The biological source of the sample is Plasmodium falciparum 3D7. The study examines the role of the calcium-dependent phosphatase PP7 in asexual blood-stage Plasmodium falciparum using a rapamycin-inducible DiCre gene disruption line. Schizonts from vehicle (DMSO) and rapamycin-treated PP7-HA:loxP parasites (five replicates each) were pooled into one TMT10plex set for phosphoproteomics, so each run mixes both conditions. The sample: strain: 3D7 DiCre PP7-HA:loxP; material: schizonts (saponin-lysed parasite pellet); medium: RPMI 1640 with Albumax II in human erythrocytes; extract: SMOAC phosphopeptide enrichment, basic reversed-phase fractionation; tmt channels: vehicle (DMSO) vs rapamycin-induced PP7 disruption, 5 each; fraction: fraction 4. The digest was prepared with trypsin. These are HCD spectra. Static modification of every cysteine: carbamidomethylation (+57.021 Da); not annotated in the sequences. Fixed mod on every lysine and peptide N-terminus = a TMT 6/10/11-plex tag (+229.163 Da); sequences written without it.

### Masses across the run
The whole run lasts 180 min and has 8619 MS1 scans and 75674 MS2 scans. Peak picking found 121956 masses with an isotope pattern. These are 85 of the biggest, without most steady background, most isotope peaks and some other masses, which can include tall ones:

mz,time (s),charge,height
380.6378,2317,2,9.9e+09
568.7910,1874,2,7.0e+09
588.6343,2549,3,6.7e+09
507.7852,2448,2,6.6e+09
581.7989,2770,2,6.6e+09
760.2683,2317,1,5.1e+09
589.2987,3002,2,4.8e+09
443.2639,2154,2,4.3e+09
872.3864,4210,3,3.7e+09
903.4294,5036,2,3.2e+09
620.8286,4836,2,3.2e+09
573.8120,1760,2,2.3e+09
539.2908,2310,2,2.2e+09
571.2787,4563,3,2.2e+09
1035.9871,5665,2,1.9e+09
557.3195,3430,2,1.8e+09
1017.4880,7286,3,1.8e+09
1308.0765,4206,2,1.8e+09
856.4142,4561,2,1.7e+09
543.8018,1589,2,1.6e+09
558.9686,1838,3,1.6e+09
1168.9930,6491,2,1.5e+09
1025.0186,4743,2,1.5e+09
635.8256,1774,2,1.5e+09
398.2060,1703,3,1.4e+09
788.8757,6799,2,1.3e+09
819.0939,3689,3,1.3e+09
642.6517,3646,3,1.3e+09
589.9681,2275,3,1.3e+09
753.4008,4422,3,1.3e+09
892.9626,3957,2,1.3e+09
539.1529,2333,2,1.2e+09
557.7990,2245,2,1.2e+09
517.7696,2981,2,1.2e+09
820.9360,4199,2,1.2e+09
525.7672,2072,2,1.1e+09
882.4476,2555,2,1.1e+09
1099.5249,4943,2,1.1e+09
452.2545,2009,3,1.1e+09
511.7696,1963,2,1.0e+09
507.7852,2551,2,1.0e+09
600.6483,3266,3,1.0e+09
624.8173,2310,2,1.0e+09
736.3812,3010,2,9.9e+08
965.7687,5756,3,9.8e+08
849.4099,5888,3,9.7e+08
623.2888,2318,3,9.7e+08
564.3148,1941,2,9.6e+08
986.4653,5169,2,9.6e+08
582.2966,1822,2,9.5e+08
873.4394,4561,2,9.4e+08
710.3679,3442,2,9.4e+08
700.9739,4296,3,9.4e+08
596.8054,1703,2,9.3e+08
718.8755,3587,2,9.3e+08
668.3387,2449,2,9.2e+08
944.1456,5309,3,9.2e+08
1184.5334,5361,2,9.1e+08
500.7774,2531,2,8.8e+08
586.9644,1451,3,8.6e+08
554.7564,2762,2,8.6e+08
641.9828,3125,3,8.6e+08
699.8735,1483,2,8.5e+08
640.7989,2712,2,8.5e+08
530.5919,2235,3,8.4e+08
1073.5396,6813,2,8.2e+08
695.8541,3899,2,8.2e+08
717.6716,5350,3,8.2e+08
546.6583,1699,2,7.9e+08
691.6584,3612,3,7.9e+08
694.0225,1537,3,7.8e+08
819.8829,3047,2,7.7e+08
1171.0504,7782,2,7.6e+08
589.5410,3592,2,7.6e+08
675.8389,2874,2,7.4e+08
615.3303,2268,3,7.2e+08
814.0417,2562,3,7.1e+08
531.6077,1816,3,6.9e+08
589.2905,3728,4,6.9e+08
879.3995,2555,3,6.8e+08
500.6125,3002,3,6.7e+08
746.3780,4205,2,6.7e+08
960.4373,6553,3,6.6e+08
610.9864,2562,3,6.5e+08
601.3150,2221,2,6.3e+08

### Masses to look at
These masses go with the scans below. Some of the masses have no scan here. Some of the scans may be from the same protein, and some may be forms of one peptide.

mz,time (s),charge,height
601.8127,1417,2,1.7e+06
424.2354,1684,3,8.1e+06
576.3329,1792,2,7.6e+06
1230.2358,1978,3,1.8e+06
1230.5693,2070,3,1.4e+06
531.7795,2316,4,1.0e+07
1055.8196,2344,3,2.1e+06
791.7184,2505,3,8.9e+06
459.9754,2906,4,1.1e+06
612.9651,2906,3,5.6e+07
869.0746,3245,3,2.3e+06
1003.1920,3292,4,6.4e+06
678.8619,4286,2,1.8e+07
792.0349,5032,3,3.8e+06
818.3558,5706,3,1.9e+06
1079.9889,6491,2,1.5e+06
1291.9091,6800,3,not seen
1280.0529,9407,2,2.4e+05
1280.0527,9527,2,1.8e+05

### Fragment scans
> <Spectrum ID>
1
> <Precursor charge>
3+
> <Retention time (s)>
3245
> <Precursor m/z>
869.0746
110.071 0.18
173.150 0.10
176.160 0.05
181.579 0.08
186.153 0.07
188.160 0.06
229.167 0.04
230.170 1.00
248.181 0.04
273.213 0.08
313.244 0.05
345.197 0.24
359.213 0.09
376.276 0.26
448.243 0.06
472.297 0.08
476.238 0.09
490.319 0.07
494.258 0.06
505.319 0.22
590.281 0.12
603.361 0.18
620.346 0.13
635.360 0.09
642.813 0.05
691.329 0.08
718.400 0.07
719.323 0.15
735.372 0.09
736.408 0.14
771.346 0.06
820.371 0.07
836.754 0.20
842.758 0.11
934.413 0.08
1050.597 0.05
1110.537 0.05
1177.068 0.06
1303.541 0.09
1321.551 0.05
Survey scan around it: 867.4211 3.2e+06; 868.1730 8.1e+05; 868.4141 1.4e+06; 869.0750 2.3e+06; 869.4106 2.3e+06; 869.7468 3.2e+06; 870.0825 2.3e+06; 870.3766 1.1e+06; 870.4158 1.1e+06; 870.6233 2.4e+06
Putative IDs:
1. EIYTHNS(ph)NNIYDNNNNK (confidence 98%)
Source protein: Uncharacterized protein (PF3D7_1324600, Q8IE71)
Identified fragments: 110.071 = imm H, 230.170 = cleaved tag, 359.213 = b_1, 376.276 = y_1, 472.297 = b_2, 490.319 = y_2, 494.258 = b_6++, 635.360 = b_3, 642.813 = b_9-H3PO4++, 718.400 = y_4, 736.408 = b_4, 1110.537 = y_7

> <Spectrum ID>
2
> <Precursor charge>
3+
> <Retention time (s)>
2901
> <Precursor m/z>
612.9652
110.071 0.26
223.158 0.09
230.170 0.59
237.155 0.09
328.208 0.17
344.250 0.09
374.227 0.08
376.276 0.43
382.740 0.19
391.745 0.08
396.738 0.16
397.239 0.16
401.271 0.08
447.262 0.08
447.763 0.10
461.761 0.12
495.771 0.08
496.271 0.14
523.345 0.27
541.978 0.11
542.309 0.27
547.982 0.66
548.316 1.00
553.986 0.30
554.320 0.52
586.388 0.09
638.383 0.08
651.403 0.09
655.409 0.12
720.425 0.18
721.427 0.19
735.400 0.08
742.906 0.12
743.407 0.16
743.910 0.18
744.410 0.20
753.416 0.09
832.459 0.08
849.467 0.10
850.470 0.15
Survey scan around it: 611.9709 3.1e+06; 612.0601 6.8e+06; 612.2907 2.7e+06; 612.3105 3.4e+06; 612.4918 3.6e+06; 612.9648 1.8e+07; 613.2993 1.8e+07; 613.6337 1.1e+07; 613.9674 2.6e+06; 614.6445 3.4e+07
Putative IDs:
1. RSLS(ph)HES(ph)QFK (confidence 98%)
Source protein: Basal complex transmembrane protein 2 (PF3D7_0704100, C0H4K4)
Identified fragments: 110.071 = imm H, 230.170 = cleaved tag, 237.155 = b_2++, 328.208 = b_4-H3PO4++, 376.276 = y_1, 396.738 = b_5-H3PO4++, 397.239 = b_5-H3PO4++ M+1, 523.345 = y_2, 586.388 = b_3, 651.403 = y_3, 655.409 = b_4-H3PO4, 720.425 = y_4-H3PO4, 849.467 = y_5-H3PO4

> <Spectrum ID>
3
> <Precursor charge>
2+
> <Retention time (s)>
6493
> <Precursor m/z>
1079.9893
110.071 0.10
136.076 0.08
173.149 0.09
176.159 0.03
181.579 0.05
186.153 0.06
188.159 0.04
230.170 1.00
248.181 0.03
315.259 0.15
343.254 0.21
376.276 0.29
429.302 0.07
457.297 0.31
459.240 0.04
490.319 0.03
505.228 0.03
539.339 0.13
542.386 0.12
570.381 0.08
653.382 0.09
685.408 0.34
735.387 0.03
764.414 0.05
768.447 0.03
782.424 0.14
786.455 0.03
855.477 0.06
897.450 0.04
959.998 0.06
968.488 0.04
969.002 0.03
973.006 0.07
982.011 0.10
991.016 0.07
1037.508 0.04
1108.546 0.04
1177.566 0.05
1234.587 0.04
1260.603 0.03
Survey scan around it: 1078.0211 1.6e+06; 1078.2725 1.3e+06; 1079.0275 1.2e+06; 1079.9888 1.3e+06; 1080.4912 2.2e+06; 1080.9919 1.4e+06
Putative IDs:
1. LNIDTS(ph)AS(ph)ADENYK (confidence 95%)
Source protein: DNA mismatch repair protein MSH2, putative (PF3D7_1427500, Q8ILI9)
Identified fragments: 136.076 = imm Y, 230.170 = cleaved tag, 315.259 = a_1, 343.254 = b_1, 376.276 = y_1, 429.302 = a_2, 457.297 = b_2, 539.339 = y_2, 542.386 = a_3, 570.381 = b_3, 653.382 = y_3, 685.408 = b_4, 764.414 = y_4-H2O, 768.447 = b_5-H2O, 782.424 = y_4, 786.455 = b_5, 855.477 = b_6-H3PO4, 897.450 = y_5, 968.488 = y_6, 1037.508 = y_7-H3PO4, 1108.546 = y_8-H3PO4

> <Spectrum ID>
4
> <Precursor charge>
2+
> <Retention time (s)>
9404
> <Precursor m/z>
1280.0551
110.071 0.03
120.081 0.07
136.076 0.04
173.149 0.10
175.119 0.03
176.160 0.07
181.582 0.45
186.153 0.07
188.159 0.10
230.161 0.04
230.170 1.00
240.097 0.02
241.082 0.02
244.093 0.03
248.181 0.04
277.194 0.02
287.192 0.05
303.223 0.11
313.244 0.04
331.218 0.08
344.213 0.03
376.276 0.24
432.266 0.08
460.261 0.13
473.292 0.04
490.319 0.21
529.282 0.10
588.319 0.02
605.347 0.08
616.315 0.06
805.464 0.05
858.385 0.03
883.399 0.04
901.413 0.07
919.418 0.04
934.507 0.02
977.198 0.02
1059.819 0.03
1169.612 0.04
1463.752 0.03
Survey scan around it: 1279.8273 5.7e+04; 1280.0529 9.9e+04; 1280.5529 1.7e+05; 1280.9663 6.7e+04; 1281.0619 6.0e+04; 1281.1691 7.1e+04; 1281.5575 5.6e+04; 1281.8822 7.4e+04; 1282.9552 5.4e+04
Putative IDs:
1. TES(ph)STSDFFS(ph)FESIDNK (confidence 60%)
2. TESS(ph)TSDFFS(ph)FESIDNK (confidence 15%)
3. TESSTS(ph)DFFS(ph)FESIDNK (confidence 5%)
4. TES(ph)STS(ph)DFFSFESIDNK (confidence 5%)
The site of the modification is ambiguous.
Source protein: Basal complex transmembrane protein 2 (PF3D7_0704100, C0H4K4)
Identified fragments for the first candidate: 120.081 = imm F, 230.170 = cleaved tag, 303.223 = a_1, 331.218 = b_1, 376.276 = y_1, 432.266 = a_2, 460.261 = b_2, 473.292 = y_2-NH3, 490.319 = y_2, 529.282 = b_3-H3PO4, 588.319 = y_3-NH3, 605.347 = y_3, 616.315 = b_4-H3PO4, 805.464 = y_5, 919.418 = b_7-H3PO4, 934.507 = y_6

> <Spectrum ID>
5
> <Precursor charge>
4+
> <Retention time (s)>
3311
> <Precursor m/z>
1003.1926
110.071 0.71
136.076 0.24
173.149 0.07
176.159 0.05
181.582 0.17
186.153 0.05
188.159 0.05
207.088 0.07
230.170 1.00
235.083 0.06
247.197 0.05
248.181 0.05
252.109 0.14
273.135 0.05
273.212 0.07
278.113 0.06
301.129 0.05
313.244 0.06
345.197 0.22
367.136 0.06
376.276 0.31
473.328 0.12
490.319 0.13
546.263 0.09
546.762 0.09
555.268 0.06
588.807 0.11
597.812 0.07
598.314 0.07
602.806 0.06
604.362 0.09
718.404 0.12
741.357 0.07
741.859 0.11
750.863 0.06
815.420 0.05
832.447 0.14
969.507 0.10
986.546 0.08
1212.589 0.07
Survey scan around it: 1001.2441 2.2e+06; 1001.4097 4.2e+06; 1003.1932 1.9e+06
Putative IDs:
1. DSSRHS(ph)NNIYNYQS(ph)VDNHYINEHNNNNK picked at isotope +1 (confidence 15%)
2. DSS(ph)RHSNNIYNYQS(ph)VDNHYINEHNNNNK picked at isotope +1 (confidence 10%)
3. DS(ph)SRHSNNIYNYQS(ph)VDNHYINEHNNNNK picked at isotope +1 (confidence 10%)
4. DSSRHS(ph)NNIYNY(ph)QSVDNHYINEHNNNNK picked at isotope +1 (confidence 10%)
The site of the modification is ambiguous.
Source protein: Basal complex transmembrane protein 2 (PF3D7_0704100, C0H4K4), if the peptide is right
Identified fragments for the first candidate: 110.071 = imm H, 136.076 = imm Y, 230.170 = cleaved tag, 252.109 = int NH, 273.135 = int HY-CO, 278.113 = int YN, 301.129 = int HY, 345.197 = b_1, 367.136 = int DNH, 376.276 = y_1, 490.319 = y_2, 555.268 = b_8-H3PO4++, 604.362 = y_3, 718.404 = y_4, 815.420 = y_5-NH3, 832.447 = y_5, 969.507 = y_6, 1212.589 = y_8

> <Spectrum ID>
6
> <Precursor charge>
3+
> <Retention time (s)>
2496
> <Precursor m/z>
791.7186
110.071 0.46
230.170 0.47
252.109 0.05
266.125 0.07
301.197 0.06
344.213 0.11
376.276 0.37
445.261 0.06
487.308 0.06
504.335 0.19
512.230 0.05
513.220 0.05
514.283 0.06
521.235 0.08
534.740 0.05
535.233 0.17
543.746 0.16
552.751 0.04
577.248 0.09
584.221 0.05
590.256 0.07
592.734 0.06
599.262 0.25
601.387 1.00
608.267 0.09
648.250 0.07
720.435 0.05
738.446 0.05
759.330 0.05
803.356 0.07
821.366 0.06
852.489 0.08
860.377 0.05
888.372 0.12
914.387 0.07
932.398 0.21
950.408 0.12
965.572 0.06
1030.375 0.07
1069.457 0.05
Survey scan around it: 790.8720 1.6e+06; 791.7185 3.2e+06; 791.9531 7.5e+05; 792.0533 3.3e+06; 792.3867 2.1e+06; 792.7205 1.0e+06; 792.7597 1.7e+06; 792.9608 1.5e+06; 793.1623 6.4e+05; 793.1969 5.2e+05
Putative IDs:
1. NTS(ph)CEEHQIINHPQK (confidence 95%)
Source protein: Tetratricopeptide repeat protein, putative (PF3D7_1303700, Q8IES8)
Identified fragments: 110.071 = imm H, 230.170 = cleaved tag, 252.109 = int NH, 266.125 = int HQ, 301.197 = y_3++, 344.213 = b_1, 376.276 = y_1, 445.261 = b_2, 487.308 = y_2-NH3, 504.335 = y_2, 514.283 = b_3-H3PO4, 535.233 = b_7-H3PO4++, 584.221 = b_7++, 599.262 = b_8-H3PO4++, 601.387 = y_3, 648.250 = b_8++, 720.435 = y_4-H2O, 738.446 = y_4, 803.356 = b_5-H3PO4, 852.489 = y_5, 932.398 = b_6-H3PO4, 965.572 = y_6, 1030.375 = b_6, 1069.457 = b_7-H3PO4

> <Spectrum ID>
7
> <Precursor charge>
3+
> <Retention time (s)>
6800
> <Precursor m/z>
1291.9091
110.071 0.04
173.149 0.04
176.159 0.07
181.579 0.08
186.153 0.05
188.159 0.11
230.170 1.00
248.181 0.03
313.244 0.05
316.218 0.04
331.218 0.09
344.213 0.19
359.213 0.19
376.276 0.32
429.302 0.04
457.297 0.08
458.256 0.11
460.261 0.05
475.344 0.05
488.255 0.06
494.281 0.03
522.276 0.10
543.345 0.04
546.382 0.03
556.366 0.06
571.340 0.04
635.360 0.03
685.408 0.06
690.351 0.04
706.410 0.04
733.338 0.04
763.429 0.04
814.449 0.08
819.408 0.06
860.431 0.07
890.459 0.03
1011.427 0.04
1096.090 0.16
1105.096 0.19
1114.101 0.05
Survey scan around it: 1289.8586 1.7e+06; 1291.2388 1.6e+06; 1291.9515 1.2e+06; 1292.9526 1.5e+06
Putative IDs: no confident match

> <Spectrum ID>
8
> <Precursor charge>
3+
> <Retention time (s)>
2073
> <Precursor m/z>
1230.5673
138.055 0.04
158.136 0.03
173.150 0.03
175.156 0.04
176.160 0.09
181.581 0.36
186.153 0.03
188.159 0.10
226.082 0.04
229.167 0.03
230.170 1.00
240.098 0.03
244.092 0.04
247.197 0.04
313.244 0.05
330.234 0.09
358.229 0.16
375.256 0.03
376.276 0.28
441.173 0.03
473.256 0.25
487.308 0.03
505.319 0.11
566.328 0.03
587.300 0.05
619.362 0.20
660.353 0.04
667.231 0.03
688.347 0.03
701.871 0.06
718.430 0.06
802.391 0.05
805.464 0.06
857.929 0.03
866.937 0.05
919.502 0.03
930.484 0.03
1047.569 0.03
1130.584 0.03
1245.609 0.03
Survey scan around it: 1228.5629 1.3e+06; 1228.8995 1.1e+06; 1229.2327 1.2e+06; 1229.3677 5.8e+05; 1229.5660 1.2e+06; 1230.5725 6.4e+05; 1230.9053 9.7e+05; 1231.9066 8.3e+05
Putative IDs:
1. QDNTNKQDNTNEQDNT(ph)NEQNSVNEK picked at isotope +1 (confidence 35%)
2. QDNTNKQDNT(ph)NEQDNTNEQNSVNEK picked at isotope +1 (confidence 25%)
3. QDNTNKQDNT(ph)N(deam)EQDNTNEQNSVNEK (confidence 20%)
4. QDNTNKQDN(deam)T(ph)NEQDNTNEQNSVNEK (confidence 10%)
Source protein: Vacuolar protein sorting-associated protein 18, putative (PF3D7_1309700, Q8IEL8)
Identified fragments for the first candidate: 230.170 = cleaved tag, 244.092 = int QD, 330.234 = a_1, 358.229 = b_1, 376.276 = y_1, 473.256 = b_2, 487.308 = y_2-H2O, 505.319 = y_2, 587.300 = b_3, 619.362 = y_3, 660.353 = a_4, 688.347 = b_4, 701.871 = b_8++, 718.430 = y_4, 802.391 = b_5, 805.464 = y_5, 857.929 = b_11-NH3++, 919.502 = y_6, 1047.569 = y_7

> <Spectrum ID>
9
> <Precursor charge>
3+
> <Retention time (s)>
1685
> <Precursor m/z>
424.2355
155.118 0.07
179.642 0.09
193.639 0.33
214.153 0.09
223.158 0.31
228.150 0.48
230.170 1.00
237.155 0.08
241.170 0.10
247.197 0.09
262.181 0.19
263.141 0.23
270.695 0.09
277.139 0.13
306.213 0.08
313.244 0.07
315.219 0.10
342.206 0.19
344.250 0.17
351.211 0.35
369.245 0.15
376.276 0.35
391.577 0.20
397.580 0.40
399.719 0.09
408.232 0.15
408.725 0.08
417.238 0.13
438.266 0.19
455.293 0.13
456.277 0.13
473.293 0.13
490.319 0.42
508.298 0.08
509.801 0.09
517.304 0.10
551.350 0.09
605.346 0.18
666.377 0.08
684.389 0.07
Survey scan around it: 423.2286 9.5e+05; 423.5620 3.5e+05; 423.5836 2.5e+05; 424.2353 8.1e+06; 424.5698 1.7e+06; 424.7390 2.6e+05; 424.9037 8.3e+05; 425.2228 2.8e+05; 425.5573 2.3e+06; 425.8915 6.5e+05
Putative IDs:
1. ENNGHNK (confidence 75%)
Source protein: Pantothenate kinase 1, putative (PF3D7_1420600, Q8ILP4), if the peptide is right
Identified fragments: 230.170 = cleaved tag, 376.276 = y_1, 399.719 = y_5++, 473.293 = y_2-NH3, 490.319 = y_2, 684.389 = y_4

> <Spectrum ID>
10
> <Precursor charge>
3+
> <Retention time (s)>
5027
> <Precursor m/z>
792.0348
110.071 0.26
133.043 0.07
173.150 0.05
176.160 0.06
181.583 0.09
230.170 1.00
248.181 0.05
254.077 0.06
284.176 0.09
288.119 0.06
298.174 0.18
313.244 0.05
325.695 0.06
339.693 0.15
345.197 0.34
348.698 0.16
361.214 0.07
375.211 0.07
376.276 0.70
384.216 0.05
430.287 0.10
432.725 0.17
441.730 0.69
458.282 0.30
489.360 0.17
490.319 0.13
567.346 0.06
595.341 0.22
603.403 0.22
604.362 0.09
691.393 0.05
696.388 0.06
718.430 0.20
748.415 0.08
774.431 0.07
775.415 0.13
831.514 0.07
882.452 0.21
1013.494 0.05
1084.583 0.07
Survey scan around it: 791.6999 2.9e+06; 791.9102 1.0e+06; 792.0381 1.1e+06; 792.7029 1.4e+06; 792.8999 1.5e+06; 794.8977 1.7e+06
Putative IDs:
1. DIHTADMCSS(ph)DLDNIK picked at isotope +1 (confidence 50%)
2. DIHTADMCS(ph)SDLDNIK picked at isotope +1 (confidence 50%)
The site of the modification is ambiguous.
Source protein: Uncharacterized protein (PF3D7_1324600, Q8IE71)
Identified fragments for the first candidate: 110.071 = imm H, 133.043 = imm C(cam), 230.170 = cleaved tag, 288.119 = int TAD, 298.174 = b_3++, 339.693 = b_4-H2O++, 345.197 = b_1, 348.698 = b_4++, 375.211 = b_5-H2O++, 376.276 = y_1, 384.216 = b_5++, 430.287 = a_2, 432.725 = b_6-H2O++, 441.730 = b_6++, 458.282 = b_2, 489.360 = y_2, 567.346 = a_3, 595.341 = b_3, 603.403 = y_3, 696.388 = b_4, 718.430 = y_4, 831.514 = y_5, 882.452 = b_6, 1013.494 = b_7

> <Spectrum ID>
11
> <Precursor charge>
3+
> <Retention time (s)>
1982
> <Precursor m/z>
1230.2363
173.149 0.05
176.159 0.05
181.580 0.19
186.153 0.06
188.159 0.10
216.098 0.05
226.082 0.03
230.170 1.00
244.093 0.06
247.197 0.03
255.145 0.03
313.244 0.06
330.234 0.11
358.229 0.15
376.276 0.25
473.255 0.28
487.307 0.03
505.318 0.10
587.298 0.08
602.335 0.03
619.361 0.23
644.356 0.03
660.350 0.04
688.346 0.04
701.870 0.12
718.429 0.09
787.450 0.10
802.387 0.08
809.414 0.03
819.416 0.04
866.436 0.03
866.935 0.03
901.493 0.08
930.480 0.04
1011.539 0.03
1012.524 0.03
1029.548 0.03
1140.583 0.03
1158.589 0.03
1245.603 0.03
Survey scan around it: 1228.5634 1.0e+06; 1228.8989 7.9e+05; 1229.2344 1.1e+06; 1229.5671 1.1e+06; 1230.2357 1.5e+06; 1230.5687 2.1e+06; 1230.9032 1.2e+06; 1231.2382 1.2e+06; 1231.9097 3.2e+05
Putative IDs:
1. QDNTNKQDNTNEQDNTNEQNS(ph)VNEK (confidence 99%)
Source protein: Vacuolar protein sorting-associated protein 18, putative (PF3D7_1309700, Q8IEL8)
Identified fragments: 216.098 = int NT, 230.170 = cleaved tag, 244.093 = int QD, 330.234 = a_1, 358.229 = b_1, 376.276 = y_1, 473.255 = b_2, 487.307 = y_2-H2O, 505.318 = y_2, 587.298 = b_3, 602.335 = y_3-NH3, 619.361 = y_3, 644.356 = b_7++, 660.350 = a_4, 688.346 = b_4, 701.870 = b_8++, 718.429 = y_4, 787.450 = y_5-H3PO4, 802.387 = b_5, 809.414 = b_10++, 866.436 = b_11++, 866.935 = b_11++ M+1, 901.493 = y_6-H3PO4, 1029.548 = y_7-H3PO4, 1158.589 = y_8-H3PO4

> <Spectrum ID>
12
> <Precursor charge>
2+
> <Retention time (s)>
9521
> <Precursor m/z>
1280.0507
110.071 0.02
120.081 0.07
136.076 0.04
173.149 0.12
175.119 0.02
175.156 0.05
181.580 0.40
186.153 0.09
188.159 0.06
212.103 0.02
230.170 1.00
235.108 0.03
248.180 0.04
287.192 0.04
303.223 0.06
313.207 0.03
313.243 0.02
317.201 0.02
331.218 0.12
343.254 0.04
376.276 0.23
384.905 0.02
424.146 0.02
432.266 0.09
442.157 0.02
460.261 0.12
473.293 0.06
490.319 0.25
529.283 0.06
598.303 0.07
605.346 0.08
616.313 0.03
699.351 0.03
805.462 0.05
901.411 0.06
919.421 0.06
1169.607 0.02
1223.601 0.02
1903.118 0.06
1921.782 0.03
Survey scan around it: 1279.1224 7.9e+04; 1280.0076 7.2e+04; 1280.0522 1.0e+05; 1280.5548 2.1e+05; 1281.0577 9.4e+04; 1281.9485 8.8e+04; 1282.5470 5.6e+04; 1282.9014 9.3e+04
Putative IDs:
1. TES(ph)STSDFFS(ph)FESIDNK (confidence 70%)
2. TESS(ph)TSDFFS(ph)FESIDNK (confidence 10%)
3. TESSTS(ph)DFFS(ph)FESIDNK (confidence 5%)
The site of the modification is ambiguous.
Source protein: Basal complex transmembrane protein 2 (PF3D7_0704100, C0H4K4)
Identified fragments for the first candidate: 120.081 = imm F, 230.170 = cleaved tag, 303.223 = a_1, 331.218 = b_1, 376.276 = y_1, 432.266 = a_2, 460.261 = b_2, 473.293 = y_2-NH3, 490.319 = y_2, 529.283 = b_3-H3PO4, 605.346 = y_3, 616.313 = b_4-H3PO4, 805.462 = y_5, 919.421 = b_7-H3PO4

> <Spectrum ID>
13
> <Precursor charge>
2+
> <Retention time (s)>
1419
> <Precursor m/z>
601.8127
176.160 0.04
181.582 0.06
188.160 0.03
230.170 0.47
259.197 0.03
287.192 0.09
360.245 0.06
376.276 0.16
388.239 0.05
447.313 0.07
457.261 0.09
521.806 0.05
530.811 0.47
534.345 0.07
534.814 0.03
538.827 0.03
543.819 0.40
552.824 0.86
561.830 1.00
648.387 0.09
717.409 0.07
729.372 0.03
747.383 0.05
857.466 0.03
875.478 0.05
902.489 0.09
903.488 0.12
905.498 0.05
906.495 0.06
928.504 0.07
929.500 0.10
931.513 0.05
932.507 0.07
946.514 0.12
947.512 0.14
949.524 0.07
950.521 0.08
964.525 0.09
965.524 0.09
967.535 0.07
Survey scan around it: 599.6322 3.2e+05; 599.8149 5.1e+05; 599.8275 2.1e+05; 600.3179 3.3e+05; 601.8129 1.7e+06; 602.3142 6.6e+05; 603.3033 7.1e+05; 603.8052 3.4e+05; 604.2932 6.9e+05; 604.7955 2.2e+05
Putative IDs:
1. GTS(ph)NSAK (confidence 99%)
Source protein: Histone H2A (P40282)
Identified fragments: 230.170 = cleaved tag, 259.197 = a_1, 287.192 = b_1, 360.245 = a_2, 376.276 = y_1, 388.239 = b_2, 447.313 = y_2, 457.261 = b_3-H3PO4, 534.345 = y_3, 552.824 = prec-H3PO4++, 648.387 = y_4, 717.409 = y_5-H3PO4, 729.372 = b_6-H3PO4

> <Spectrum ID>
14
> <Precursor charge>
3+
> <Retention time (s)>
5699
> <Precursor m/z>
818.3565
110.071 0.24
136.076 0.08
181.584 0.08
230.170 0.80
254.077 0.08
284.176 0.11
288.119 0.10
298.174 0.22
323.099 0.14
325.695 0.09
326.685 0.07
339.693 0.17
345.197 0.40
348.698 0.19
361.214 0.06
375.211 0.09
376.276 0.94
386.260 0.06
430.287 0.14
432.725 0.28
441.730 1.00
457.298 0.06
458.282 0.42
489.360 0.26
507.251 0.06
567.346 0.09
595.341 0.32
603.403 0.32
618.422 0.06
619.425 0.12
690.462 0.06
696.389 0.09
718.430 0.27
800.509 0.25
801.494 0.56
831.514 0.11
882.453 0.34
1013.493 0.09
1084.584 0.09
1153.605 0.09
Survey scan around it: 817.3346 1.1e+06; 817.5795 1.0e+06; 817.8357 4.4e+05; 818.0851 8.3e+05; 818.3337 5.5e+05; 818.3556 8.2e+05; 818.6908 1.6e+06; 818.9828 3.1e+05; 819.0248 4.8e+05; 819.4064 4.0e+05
Putative IDs:
1. DIHTADMCS(ph)S(ph)DLDNIK (confidence 99%)
Source protein: Uncharacterized protein (PF3D7_1324600, Q8IE71)
Identified fragments: 110.071 = imm H, 230.170 = cleaved tag, 288.119 = int TAD, 298.174 = b_3++, 339.693 = b_4-H2O++, 345.197 = b_1, 348.698 = b_4++, 375.211 = b_5-H2O++, 376.276 = y_1, 430.287 = a_2, 432.725 = b_6-H2O++, 441.730 = b_6++, 458.282 = b_2, 489.360 = y_2, 507.251 = b_7++, 567.346 = a_3, 595.341 = b_3, 603.403 = y_3, 696.389 = b_4, 718.430 = y_4, 831.514 = y_5, 882.453 = b_6, 1013.493 = b_7

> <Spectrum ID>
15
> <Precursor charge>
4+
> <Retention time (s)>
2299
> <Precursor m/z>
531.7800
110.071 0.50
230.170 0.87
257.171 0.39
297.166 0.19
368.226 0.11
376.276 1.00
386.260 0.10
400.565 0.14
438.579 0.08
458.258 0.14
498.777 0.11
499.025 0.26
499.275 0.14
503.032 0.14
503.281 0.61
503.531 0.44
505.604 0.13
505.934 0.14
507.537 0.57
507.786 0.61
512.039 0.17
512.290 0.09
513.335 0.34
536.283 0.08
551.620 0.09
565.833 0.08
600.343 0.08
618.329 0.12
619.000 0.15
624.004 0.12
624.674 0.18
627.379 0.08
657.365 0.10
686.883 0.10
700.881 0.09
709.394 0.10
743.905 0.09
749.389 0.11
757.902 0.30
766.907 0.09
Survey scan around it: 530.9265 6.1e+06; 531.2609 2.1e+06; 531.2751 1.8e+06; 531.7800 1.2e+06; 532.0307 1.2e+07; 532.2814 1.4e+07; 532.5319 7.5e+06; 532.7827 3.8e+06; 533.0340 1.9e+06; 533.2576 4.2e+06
Putative IDs: no peptide assigned

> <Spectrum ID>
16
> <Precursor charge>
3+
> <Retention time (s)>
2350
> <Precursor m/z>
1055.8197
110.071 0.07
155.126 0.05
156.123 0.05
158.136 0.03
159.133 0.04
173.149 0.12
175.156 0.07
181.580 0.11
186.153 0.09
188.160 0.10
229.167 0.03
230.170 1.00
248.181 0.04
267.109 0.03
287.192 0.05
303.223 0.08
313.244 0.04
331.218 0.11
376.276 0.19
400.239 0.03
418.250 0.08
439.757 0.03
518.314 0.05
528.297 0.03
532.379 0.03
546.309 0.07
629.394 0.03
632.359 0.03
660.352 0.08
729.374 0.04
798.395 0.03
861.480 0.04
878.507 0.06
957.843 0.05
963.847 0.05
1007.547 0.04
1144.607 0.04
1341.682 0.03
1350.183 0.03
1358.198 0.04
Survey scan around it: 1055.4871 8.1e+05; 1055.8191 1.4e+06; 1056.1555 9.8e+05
Putative IDs: no reliable match

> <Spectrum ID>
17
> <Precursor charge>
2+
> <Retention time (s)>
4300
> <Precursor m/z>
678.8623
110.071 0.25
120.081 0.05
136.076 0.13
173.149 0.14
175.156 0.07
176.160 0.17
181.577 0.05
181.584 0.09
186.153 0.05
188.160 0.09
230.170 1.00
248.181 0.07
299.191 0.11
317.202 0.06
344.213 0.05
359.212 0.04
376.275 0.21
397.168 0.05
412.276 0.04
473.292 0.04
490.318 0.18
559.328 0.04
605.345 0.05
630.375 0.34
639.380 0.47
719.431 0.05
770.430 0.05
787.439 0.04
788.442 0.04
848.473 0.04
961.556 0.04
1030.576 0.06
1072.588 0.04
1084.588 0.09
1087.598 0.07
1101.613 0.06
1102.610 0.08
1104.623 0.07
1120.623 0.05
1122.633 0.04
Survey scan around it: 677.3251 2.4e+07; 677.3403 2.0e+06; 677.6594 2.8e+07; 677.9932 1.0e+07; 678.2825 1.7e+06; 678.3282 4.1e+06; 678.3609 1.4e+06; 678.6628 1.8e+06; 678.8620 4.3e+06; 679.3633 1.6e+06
Putative IDs:
1. S(ph)LELDNK (confidence 50%)
2. S(ph)IIEDNK (confidence 35%)
The fragments do not clearly separate these candidates.
Source protein: Basal complex transmembrane protein 2 (PF3D7_0704100, C0H4K4), if the peptide is right
Identified fragments for the first candidate: 230.170 = cleaved tag, 376.275 = y_1, 397.168 = b_1, 412.276 = b_2-H3PO4, 473.292 = y_2-NH3, 490.318 = y_2, 605.345 = y_3

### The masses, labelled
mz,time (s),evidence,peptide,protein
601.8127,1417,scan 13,GTS(ph)NSAK,Histone H2A (P40282)
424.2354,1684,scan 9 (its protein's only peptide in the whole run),ENNGHNK (uncertain),"Pantothenate kinase 1, putative (Q8ILP4), if the peptide is right (rests on one peptide)"
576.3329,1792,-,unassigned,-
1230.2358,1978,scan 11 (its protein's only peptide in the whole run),QDNTNKQDNTNEQDNTNEQNS(ph)VNEK,"Vacuolar protein sorting-associated protein 18, putative (Q8IEL8) (rests on one peptide)"
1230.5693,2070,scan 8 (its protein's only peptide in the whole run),QDNTNKQDNTNEQDNT(ph)NEQNSVNEK picked at isotope +1 (modification uncertain),"Vacuolar protein sorting-associated protein 18, putative (Q8IEL8) (rests on one peptide)"
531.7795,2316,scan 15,unassigned,-
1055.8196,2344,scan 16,unassigned,-
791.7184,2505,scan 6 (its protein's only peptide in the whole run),NTS(ph)CEEHQIINHPQK,"Tetratricopeptide repeat protein, putative (Q8IES8) (rests on one peptide)"
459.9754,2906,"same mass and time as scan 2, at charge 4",RSLS(ph)HES(ph)QFK,Basal complex transmembrane protein 2 (C0H4K4)
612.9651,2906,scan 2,RSLS(ph)HES(ph)QFK,Basal complex transmembrane protein 2 (C0H4K4)
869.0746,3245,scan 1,EIYTHNS(ph)NNIYDNNNNK,Uncharacterized protein (Q8IE71)
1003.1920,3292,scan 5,DSSRHS(ph)NNIYNYQS(ph)VDNHYINEHNNNNK picked at isotope +1 (only a guess),"Basal complex transmembrane protein 2 (C0H4K4), if the peptide is right"
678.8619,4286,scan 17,S(ph)LELDNK (uncertain),"Basal complex transmembrane protein 2 (C0H4K4), if the peptide is right"
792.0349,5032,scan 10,DIHTADMCSS(ph)DLDNIK picked at isotope +1 (site uncertain),Uncharacterized protein (Q8IE71)
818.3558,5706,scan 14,DIHTADMCS(ph)S(ph)DLDNIK,Uncharacterized protein (Q8IE71)
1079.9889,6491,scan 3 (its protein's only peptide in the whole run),LNIDTS(ph)AS(ph)ADENYK,"DNA mismatch repair protein MSH2, putative (Q8ILI9) (rests on one peptide)"
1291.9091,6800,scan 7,unassigned,-
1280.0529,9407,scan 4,TES(ph)STSDFFS(ph)FESIDNK (site uncertain),Basal complex transmembrane protein 2 (C0H4K4)
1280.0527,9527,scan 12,TES(ph)STSDFFS(ph)FESIDNK (site uncertain),Basal complex transmembrane protein 2 (C0H4K4)

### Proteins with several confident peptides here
- Scans 1, 10 and 14: 2 peptides of Uncharacterized protein (PF3D7_1324600, Q8IE71). These scans cover residues 282-298 and 1132-1147 of its 1661 residues.
- Scans 2, 4 and 12: 2 peptides of Basal complex transmembrane protein 2 (PF3D7_0704100, C0H4K4). These scans cover residues 3338-3347 and 3411-3427 of its 3559 residues. Scans 5 and 17 may belong here too.